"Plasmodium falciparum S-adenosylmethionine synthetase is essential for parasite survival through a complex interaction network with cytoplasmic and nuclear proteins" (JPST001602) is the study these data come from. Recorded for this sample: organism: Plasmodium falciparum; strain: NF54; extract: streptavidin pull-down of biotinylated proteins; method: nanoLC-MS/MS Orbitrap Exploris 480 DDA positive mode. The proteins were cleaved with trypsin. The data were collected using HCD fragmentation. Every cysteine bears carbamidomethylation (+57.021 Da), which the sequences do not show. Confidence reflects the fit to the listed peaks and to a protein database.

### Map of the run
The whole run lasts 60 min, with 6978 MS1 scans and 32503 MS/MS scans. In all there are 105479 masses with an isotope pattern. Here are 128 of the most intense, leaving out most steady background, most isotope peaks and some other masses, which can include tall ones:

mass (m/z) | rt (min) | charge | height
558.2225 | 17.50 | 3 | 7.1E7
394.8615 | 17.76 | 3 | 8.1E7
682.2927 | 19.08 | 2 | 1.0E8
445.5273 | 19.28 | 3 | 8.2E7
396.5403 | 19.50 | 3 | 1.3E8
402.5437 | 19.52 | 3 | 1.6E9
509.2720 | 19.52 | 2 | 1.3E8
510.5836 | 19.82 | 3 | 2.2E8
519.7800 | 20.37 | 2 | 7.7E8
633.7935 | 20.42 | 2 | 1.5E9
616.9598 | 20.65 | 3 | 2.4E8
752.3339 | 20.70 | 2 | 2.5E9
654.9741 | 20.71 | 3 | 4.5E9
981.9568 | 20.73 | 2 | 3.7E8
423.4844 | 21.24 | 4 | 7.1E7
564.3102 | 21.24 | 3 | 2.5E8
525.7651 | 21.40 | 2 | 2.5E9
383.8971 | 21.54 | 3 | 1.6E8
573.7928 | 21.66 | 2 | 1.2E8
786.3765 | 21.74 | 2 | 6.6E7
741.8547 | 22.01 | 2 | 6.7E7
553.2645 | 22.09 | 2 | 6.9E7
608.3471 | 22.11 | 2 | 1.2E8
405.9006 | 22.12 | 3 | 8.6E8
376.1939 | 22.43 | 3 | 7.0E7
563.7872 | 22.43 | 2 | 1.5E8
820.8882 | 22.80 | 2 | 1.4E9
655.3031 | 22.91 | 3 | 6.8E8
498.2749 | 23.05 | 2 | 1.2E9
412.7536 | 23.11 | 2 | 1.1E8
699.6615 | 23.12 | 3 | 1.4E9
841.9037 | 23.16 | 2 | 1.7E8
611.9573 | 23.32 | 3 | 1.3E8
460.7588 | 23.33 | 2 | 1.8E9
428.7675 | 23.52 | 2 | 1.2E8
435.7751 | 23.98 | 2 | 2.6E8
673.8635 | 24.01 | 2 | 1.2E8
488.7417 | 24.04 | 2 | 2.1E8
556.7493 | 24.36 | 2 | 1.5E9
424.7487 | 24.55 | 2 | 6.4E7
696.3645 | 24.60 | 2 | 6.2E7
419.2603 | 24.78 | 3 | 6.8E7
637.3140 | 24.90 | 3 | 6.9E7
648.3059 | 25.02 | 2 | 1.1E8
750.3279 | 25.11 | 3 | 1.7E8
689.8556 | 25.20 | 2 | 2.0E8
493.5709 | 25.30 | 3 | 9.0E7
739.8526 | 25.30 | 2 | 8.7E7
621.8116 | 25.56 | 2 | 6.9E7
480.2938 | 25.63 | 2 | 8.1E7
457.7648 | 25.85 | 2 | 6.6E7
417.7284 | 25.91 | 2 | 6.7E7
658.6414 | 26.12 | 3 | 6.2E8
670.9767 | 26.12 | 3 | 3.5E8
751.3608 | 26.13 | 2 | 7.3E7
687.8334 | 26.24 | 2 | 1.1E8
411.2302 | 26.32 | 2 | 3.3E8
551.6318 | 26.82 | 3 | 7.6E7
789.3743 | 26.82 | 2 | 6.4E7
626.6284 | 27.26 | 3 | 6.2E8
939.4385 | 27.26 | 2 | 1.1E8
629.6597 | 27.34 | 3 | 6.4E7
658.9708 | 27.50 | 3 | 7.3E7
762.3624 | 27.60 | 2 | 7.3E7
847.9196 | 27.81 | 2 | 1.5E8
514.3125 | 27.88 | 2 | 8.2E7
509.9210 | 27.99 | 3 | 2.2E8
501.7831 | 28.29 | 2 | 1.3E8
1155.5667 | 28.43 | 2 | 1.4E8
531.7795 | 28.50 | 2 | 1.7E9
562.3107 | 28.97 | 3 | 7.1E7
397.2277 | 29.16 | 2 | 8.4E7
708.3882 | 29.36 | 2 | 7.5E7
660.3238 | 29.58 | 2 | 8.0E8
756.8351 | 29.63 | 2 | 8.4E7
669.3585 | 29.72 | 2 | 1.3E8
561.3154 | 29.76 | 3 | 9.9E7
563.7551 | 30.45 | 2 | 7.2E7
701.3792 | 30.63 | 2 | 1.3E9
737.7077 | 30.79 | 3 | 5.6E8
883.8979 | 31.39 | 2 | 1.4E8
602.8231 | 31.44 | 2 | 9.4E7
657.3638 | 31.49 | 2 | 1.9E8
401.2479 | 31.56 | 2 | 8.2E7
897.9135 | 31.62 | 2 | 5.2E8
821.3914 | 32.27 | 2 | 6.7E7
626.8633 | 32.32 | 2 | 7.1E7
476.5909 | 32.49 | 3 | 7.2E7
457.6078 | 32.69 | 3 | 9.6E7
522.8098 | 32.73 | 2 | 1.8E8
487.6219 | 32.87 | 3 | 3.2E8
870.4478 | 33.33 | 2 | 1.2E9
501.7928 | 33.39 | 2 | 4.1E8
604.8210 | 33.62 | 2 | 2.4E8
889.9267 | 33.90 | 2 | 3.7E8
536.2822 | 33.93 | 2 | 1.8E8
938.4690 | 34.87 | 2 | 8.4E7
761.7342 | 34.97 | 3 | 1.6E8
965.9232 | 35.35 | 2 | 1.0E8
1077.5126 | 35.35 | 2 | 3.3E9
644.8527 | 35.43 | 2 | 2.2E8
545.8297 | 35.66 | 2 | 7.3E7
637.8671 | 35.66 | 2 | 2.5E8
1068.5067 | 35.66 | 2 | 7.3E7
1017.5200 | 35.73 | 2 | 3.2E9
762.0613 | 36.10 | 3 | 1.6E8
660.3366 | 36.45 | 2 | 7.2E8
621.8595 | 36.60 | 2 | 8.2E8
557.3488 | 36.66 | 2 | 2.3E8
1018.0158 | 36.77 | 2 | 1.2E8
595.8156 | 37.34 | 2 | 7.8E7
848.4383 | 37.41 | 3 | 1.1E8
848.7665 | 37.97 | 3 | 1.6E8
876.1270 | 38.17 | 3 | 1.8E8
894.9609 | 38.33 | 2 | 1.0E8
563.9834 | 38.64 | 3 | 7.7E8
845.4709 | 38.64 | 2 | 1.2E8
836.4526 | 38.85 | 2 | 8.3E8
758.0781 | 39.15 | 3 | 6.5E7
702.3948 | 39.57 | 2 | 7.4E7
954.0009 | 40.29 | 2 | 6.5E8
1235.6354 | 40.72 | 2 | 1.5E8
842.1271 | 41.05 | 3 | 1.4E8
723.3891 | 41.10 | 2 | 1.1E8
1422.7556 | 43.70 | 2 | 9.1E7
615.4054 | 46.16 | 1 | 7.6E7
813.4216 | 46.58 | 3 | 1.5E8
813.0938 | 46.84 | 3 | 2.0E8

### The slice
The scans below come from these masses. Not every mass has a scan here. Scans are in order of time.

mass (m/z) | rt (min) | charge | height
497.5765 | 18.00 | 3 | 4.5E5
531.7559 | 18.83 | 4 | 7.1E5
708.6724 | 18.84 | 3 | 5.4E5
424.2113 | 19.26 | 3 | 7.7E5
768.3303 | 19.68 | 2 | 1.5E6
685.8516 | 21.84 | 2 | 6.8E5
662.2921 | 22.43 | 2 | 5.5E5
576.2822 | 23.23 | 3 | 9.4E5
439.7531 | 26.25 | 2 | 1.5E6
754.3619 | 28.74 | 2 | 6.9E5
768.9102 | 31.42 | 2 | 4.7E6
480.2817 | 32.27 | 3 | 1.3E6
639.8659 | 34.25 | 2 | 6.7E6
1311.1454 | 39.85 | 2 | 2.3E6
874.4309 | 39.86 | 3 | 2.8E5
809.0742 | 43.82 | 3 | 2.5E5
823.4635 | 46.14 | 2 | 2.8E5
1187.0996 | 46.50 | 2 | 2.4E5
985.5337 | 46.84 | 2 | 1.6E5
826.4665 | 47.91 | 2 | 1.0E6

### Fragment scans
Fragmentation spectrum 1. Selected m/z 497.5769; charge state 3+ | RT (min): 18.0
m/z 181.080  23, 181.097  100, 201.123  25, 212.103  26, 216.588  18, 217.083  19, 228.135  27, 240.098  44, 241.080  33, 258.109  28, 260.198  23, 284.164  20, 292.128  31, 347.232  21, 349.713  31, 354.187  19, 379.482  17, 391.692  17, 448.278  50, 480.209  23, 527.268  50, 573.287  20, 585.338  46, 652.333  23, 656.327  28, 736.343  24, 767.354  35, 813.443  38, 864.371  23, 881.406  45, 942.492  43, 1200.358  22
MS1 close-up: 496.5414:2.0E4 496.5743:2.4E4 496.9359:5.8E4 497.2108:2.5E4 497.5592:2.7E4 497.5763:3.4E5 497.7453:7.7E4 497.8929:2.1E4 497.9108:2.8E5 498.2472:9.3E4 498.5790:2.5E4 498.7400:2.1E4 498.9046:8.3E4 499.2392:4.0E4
Leading candidate: YQEQEDIHTSIK, near certain, 99%
Labelled peaks:
260.20	y2
284.16	y5-H2O 2+
292.13	b2
347.23	y3
349.71	y6 2+
448.28	y4
527.27	y9-NH3 2+
585.34	y5
813.44	y7
942.49	y8

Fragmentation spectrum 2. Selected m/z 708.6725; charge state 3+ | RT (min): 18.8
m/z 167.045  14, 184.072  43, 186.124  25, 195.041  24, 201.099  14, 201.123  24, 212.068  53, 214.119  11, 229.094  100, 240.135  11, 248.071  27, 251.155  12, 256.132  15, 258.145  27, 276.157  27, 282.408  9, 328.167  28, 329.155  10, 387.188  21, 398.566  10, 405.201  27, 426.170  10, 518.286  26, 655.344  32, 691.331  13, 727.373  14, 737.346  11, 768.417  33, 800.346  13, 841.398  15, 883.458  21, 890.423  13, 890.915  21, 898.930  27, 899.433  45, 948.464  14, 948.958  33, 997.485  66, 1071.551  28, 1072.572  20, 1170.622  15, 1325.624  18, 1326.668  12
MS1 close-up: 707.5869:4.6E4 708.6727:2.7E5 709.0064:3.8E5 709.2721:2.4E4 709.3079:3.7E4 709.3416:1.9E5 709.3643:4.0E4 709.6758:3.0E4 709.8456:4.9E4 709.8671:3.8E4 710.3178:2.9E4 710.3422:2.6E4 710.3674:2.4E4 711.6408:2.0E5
Leading candidate: NNVDNNKDNVNDLHIEEK, near certain, 99%
Labelled peaks:
186.12	internal NV-CO
201.10	a2
212.07	b2-NH3
214.12	internal NV
229.09	b2
258.15	y2-H2O
276.16	y2
328.17	b3
387.19	y3-H2O
405.20	y3
426.17	b4-NH3
518.29	y4
655.34	y5
727.37	y12 2+
883.46	y7
890.42	y15-NH3 2+
898.93	y15 2+
899.43	y15 2+ M+1
948.46	y16 2+

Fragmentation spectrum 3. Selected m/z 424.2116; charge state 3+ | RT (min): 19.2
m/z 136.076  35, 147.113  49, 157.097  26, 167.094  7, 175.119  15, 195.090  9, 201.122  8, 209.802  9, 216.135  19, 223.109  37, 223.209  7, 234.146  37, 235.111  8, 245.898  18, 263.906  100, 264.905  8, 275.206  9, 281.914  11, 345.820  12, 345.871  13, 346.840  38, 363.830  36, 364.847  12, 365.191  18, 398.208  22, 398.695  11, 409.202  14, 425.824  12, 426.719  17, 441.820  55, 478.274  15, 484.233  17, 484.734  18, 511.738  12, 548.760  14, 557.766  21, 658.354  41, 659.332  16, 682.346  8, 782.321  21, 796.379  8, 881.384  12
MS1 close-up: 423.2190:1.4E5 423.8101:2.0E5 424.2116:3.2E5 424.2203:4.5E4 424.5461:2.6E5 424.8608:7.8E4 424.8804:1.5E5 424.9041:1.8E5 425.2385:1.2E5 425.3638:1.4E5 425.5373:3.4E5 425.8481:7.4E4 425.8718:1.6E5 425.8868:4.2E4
Leading candidate: GVFDGHGGPNVSK, near certain, 99%
Labelled peaks:
147.11	y1
157.10	b2
216.14	y2-H2O
234.15	y2
398.21	y8 2+
426.72	y9 2+
484.23	y10 2+
484.73	y10 2+ M+1
548.76	y11-H2O 2+
557.77	y11 2+
658.35	y7

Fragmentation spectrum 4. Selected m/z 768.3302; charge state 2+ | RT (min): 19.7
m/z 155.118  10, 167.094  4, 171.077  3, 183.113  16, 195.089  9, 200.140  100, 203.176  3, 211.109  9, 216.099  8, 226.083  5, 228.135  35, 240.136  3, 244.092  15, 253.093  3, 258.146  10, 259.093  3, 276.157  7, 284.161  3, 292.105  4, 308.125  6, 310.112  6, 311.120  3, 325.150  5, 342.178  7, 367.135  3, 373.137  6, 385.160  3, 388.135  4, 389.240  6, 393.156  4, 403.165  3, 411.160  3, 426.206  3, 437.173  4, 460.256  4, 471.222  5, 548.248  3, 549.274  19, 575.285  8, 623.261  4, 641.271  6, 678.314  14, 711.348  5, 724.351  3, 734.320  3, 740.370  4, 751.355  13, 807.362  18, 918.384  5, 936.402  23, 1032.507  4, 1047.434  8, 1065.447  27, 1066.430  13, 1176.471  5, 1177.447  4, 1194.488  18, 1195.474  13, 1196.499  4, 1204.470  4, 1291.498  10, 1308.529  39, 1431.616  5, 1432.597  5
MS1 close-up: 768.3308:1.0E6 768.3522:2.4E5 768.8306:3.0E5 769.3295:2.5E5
Leading candidate: NLNEEEEECLEK, near certain, 99%
Labelled peaks:
200.14	a2
211.11	b2-NH3
216.10	internal NE-CO
226.08	internal NE-H2O
228.14	b2
244.09	internal NE
258.15	y2-H2O
259.09	internal EE
276.16	y2
325.15	b3-NH3
342.18	b3
373.14	internal NEE
388.14	internal EEE
389.24	y3
403.17	internal ECL
471.22	b4
549.27	y4
678.31	y5
807.36	y6
918.38	y7-H2O
936.40	y7
1047.43	y8-H2O
1065.45	y8
1176.47	y9-H2O
1194.49	y9
1291.50	y10-NH3
1308.53	y10

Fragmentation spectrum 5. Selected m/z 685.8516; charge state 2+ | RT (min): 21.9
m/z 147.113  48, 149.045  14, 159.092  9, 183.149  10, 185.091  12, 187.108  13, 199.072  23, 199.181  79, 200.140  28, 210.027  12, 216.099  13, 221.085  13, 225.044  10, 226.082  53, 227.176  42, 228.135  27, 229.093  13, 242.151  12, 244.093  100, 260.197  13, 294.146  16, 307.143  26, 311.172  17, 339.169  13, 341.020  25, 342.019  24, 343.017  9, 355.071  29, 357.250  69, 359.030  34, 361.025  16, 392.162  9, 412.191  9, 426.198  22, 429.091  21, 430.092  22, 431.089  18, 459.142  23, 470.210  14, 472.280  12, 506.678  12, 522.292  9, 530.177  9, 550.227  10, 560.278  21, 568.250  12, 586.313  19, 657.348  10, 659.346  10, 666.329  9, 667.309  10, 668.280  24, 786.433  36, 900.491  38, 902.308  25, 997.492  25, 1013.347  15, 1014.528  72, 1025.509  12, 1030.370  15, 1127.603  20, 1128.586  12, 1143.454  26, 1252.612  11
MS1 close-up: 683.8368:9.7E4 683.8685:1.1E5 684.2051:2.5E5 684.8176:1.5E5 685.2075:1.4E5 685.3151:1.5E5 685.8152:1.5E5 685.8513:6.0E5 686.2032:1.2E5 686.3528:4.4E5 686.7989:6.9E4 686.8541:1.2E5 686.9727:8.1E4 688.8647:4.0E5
Leading candidate: ENINNVTNDPIK, near certain, 99%
Labelled peaks:
147.11	y1
216.10	a2
226.08	b2-H2O
244.09	b2
260.20	y2
339.17	b3-H2O
357.25	y3
472.28	y4
586.31	y5
666.33	b6-H2O
667.31	b6-NH3
786.43	y7
900.49	y8
997.49	y9-NH3
1014.53	y9
1127.60	y10

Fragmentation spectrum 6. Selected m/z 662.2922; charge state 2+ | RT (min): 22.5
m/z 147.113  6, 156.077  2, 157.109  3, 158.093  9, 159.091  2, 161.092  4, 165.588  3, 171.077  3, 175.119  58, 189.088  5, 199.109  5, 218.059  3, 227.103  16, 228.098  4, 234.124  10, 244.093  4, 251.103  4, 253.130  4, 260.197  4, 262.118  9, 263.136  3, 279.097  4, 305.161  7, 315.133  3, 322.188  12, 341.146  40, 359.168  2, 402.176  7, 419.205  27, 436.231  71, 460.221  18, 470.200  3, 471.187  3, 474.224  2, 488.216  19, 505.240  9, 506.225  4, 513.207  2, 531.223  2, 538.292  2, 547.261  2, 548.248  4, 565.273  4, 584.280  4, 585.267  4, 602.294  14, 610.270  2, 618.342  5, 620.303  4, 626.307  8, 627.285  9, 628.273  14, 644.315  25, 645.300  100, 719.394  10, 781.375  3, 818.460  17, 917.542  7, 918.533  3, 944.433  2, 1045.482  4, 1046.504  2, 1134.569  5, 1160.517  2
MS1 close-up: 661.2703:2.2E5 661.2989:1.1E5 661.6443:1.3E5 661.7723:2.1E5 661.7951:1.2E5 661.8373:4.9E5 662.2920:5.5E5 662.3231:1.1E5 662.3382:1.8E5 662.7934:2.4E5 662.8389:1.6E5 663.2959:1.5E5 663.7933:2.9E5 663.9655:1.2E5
Leading candidate: YDTYNEYDLK, very likely, 90%
Labelled peaks:
147.11	y1
251.10	a2
260.20	y2
279.10	b2
538.29	y4
781.38	y6
944.43	y7
1045.48	y8
1160.52	y9

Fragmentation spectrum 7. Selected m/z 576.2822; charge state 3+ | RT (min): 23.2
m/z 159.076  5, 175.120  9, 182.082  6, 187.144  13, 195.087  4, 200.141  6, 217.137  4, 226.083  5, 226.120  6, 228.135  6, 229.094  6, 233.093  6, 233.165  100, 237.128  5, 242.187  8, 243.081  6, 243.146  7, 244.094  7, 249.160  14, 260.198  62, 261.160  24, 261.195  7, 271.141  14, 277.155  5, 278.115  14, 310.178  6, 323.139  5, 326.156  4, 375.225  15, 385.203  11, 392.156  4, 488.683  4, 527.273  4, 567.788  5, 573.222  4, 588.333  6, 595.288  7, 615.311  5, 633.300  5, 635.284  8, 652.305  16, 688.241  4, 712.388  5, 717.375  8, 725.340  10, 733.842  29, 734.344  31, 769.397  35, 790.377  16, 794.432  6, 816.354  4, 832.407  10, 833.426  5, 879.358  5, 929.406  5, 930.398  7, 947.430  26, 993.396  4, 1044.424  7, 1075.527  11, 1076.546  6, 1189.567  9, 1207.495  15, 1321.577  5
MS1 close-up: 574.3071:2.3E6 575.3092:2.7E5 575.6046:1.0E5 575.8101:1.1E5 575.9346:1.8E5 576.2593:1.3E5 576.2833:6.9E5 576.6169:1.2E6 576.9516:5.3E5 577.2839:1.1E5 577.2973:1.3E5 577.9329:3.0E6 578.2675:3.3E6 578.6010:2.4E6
Leading candidate: FLYNNKDDENVDIK, near certain, 99%
Labelled peaks:
226.08	internal EN-H2O
229.09	internal NN
233.17	a2
242.19	y2-H2O
243.15	b2-H2O
244.09	internal EN
249.16	internal LY-CO
260.20	y2
261.16	b2
277.16	internal LY
278.12	internal YN
375.23	y3
392.16	internal YNN
588.33	y5
595.29	y10 2+
635.28	b5-NH3
652.31	b5
717.38	y6
725.34	y12-NH3 2+
733.84	y12 2+
734.34	y12 2+ M+1
790.38	y13 2+
832.41	y7
929.41	y8-H2O
930.40	y8-NH3
947.43	y8
1075.53	y9
1189.57	y10

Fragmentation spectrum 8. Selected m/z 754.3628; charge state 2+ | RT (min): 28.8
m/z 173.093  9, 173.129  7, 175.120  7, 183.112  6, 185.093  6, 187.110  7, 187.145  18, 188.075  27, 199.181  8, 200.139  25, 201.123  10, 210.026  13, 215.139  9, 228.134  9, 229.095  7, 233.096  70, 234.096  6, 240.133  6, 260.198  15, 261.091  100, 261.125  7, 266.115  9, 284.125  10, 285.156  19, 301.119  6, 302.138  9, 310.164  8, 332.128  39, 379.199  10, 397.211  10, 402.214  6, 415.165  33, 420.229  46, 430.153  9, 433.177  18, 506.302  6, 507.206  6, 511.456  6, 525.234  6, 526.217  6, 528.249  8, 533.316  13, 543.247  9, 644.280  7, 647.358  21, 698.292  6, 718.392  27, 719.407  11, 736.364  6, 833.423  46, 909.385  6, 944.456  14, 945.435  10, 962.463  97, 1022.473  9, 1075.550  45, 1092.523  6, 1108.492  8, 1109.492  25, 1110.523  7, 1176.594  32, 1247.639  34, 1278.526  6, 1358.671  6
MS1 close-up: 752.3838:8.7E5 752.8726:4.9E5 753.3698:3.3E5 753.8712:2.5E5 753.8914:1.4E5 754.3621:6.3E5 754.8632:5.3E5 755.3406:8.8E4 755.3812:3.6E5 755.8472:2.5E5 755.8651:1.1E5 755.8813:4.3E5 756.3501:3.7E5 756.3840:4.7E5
Leading candidate: MEATIEDANICLK, near certain, 99%
Labelled peaks:
173.09	internal AT
187.15	internal TI-CO
200.14	internal NI-CO
215.14	internal TI
228.13	internal NI
233.10	a2
260.20	y2
261.09	b2
284.13	internal EAT-H2O
302.14	internal EAT
332.13	b3
415.17	b4-H2O
420.23	y3
433.18	b4
528.25	b5-H2O
533.32	y4
647.36	y5
718.39	y6
833.42	y7
944.46	y8-H2O
945.44	y8-NH3
962.46	y8
1075.55	y9
1176.59	y10
1247.64	y11
1358.67	y12-H2O

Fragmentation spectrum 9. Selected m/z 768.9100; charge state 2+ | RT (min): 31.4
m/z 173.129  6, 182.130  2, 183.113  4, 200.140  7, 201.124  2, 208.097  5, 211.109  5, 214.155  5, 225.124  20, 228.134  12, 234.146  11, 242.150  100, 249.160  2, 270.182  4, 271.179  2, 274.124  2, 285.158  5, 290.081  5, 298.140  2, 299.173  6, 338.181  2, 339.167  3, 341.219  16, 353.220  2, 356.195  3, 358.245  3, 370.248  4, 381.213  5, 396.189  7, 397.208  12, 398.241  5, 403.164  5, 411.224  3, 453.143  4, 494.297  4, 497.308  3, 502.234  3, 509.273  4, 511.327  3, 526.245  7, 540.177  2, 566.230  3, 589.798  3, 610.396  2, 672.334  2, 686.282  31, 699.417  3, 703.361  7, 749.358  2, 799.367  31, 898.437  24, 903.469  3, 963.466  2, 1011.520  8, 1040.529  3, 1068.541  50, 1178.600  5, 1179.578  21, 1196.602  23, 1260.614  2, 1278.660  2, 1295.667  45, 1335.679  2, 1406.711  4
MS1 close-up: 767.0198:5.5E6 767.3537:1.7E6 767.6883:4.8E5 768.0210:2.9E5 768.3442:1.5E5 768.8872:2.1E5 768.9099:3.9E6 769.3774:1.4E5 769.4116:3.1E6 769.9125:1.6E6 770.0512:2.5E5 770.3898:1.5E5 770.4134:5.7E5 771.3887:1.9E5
Leading candidate: IQVQGLVICEYSK, near certain, 99%
Labelled peaks:
200.14	internal QV-CO
214.16	a2
225.12	b2-NH3
228.13	internal QV
234.15	y2
242.15	b2
270.18	internal GLV
274.12	internal IC
285.16	internal VQG
290.08	internal CE
299.17	internal QGL
341.22	b3
356.20	internal QVQ
397.21	y3
398.24	internal VQGL
403.16	internal ICE
453.14	internal CEY
502.23	internal VICE
509.27	b5-NH3
540.18	internal CEYS
566.23	internal ICEY
589.80	y10-H2O 2+
686.28	y5
703.36	y12-H2O 2+
799.37	y6
898.44	y7
1011.52	y8
1068.54	y9
1178.60	y10-H2O
1179.58	y10-NH3
1196.60	y10
1295.67	y11
1406.71	y12-NH3

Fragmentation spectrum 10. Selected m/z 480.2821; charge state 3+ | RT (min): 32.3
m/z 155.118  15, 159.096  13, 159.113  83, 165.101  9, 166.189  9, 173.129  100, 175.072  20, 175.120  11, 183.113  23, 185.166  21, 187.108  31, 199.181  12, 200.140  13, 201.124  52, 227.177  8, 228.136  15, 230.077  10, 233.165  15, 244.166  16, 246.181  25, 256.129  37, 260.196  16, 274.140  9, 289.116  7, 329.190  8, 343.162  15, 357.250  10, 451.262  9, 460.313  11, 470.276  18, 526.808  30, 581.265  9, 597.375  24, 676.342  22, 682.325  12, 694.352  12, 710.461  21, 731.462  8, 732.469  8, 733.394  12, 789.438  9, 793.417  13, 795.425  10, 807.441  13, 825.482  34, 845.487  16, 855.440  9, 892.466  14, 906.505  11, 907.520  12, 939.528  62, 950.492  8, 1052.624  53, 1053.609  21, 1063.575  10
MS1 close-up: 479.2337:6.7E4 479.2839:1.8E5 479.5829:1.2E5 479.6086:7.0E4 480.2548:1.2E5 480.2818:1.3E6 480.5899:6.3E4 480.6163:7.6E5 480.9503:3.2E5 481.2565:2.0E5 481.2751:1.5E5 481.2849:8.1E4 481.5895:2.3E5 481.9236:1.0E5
Leading candidate: LSSVLNDIHTIVK, near certain, 99%
Labelled peaks:
173.13	a2
183.11	b2-H2O
201.12	b2
246.18	y2
256.13	internal SSV-H2O
274.14	internal SSV
343.16	internal LND
460.31	y4
526.81	y9 2+
597.38	y5
710.46	y6
825.48	y7
939.53	y8
1052.62	y9

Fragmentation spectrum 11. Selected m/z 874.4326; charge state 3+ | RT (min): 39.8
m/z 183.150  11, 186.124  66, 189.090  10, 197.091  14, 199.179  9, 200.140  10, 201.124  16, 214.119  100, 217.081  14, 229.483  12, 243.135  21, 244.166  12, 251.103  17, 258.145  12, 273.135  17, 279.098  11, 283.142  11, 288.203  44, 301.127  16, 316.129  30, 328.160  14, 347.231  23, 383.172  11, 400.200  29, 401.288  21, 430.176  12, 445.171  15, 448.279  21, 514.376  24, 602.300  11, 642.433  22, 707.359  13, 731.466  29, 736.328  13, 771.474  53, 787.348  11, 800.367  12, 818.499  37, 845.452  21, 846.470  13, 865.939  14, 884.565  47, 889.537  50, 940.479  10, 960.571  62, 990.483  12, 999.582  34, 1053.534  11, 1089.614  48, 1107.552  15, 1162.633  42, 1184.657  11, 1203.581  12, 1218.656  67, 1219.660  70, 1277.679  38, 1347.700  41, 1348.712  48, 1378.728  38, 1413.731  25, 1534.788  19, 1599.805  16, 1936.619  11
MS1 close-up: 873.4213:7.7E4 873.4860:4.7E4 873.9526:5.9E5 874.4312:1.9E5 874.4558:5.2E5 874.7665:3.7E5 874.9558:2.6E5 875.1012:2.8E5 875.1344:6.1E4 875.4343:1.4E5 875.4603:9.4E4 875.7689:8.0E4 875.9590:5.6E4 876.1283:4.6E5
Leading candidate: NVNSYGTVSTGYTDYDLEQIILR, near certain, 99%
Labelled peaks:
186.12	a2
197.09	b2-NH3
214.12	b2
258.15	internal GTV
288.20	y2
328.16	b3
401.29	y3
514.38	y4
642.43	y5
736.33	b7
771.47	y6
884.57	y7
999.58	y8
1162.63	y9
1277.68	y10
1378.73	y11

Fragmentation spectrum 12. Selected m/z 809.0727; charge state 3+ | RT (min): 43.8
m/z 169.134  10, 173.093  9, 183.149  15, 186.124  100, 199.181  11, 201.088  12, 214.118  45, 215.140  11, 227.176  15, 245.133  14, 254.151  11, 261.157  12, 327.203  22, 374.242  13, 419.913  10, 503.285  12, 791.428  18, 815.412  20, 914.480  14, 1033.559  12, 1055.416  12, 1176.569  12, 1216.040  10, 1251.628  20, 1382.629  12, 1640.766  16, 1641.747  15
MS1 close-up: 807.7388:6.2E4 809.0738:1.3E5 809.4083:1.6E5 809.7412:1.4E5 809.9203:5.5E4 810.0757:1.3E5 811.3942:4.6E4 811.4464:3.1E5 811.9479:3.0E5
Leading candidate: NVIMLTLEEMSMSSDKLELNK, very likely, 90%
Labelled peaks:
186.12	a2
214.12	b2
215.14	internal LT
245.13	internal IM
261.16	y2
327.20	b3
374.24	y3
503.29	y4
1033.56	y9
1251.63	y11
1640.77	y14

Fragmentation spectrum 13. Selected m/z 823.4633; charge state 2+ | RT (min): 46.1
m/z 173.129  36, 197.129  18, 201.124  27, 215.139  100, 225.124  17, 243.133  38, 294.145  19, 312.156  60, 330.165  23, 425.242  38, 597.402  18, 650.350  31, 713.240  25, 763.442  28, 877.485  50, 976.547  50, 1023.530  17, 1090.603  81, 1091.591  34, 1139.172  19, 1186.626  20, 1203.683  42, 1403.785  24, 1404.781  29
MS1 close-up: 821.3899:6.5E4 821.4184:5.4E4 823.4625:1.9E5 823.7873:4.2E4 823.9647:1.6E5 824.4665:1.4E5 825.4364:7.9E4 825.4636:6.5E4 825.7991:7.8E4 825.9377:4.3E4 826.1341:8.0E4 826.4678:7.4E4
Leading candidate: EISLLNVNIQDIFK, near certain, 99%
Labelled peaks:
173.13	internal IS-CO
201.12	internal IS
215.14	a2
225.12	b2-H2O
243.13	b2
312.16	b3-H2O
330.17	b3
425.24	b4-H2O
650.35	y5
763.44	y6
877.49	y7
976.55	y8
1090.60	y9
1186.63	y10-NH3
1203.68	y10
1403.79	y12
1404.78	y12 M+1

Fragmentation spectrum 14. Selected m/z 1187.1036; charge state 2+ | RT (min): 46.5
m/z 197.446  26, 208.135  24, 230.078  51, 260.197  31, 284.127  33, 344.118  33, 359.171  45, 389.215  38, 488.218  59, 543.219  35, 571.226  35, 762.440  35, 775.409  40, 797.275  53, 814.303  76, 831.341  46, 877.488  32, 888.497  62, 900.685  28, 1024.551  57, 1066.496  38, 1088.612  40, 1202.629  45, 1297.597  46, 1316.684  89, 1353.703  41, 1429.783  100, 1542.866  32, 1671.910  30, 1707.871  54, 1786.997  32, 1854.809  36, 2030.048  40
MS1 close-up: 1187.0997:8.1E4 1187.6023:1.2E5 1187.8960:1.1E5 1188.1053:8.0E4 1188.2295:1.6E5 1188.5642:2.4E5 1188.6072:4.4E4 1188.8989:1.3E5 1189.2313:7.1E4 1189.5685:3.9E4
Leading candidate: NDNPFNEILNNSILNNTWIK, near certain, 99%
Labelled peaks:
230.08	b2
260.20	y2
344.12	b3
359.17	internal NPF
488.22	internal PFNE
775.41	y6
814.30	b7-NH3
888.50	y7
1088.61	y9
1316.68	y11
1429.78	y12
1542.87	y13
1671.91	y14
2030.05	y17
Probable co-eluting peptide: KLYDEYGEEGLENGEQPADATDLFDFILNAGK [z=3] - y4 389.22, y9 1024.55, b11 1297.60, y12 1353.70, y16 1707.87, b16 1854.81

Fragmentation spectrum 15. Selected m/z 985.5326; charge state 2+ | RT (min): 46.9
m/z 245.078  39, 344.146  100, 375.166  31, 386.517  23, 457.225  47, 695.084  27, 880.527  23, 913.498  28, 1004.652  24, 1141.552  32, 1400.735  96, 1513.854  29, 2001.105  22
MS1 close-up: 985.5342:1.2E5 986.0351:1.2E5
Leading candidate: EDVILPNYITFYELIK, very likely, 90%
Labelled peaks:
245.08	b2
344.15	b3
375.17	internal PNY
457.23	b4
913.50	y7
1400.74	y11
1513.85	y12

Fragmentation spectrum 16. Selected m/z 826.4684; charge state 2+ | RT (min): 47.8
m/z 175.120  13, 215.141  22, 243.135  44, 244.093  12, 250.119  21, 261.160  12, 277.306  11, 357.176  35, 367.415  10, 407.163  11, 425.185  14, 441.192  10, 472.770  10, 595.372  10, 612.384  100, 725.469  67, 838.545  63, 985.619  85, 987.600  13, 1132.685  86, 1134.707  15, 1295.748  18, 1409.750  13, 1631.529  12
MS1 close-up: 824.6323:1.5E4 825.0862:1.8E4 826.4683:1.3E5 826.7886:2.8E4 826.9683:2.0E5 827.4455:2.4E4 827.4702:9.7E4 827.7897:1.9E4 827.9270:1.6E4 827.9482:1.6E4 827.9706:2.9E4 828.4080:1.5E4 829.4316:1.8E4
Leading candidate: IENYFFLLPLINR, near certain, 99%
Labelled peaks:
175.12	y1
215.14	a2
243.14	b2
244.09	internal EN
261.16	internal FL
357.18	b3
612.38	y5
725.47	y6
838.55	y7
985.62	y8
1132.69	y9
1295.75	y10

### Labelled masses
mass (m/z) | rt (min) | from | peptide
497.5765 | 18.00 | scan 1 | YQEQEDIHTSIK
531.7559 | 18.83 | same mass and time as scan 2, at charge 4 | NNVDNNKDNVNDLHIEEK
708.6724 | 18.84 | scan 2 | NNVDNNKDNVNDLHIEEK
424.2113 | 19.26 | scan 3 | GVFDGHGGPNVSK
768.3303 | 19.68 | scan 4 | NLNEEEEECLEK
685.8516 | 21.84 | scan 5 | ENINNVTNDPIK
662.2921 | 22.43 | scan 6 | YDTYNEYDLK
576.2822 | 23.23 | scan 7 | FLYNNKDDENVDIK
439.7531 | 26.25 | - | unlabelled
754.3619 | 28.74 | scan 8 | MEATIEDANICLK
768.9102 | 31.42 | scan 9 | IQVQGLVICEYSK
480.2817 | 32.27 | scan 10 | LSSVLNDIHTIVK
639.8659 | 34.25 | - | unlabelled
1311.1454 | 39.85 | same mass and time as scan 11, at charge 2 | NVNSYGTVSTGYTDYDLEQIILR
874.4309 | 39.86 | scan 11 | NVNSYGTVSTGYTDYDLEQIILR
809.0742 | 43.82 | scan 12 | NVIMLTLEEMSMSSDKLELNK
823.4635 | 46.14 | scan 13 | EISLLNVNIQDIFK
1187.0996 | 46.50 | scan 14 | NDNPFNEILNNSILNNTWIK
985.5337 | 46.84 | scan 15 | EDVILPNYITFYELIK
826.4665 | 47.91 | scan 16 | IENYFFLLPLINR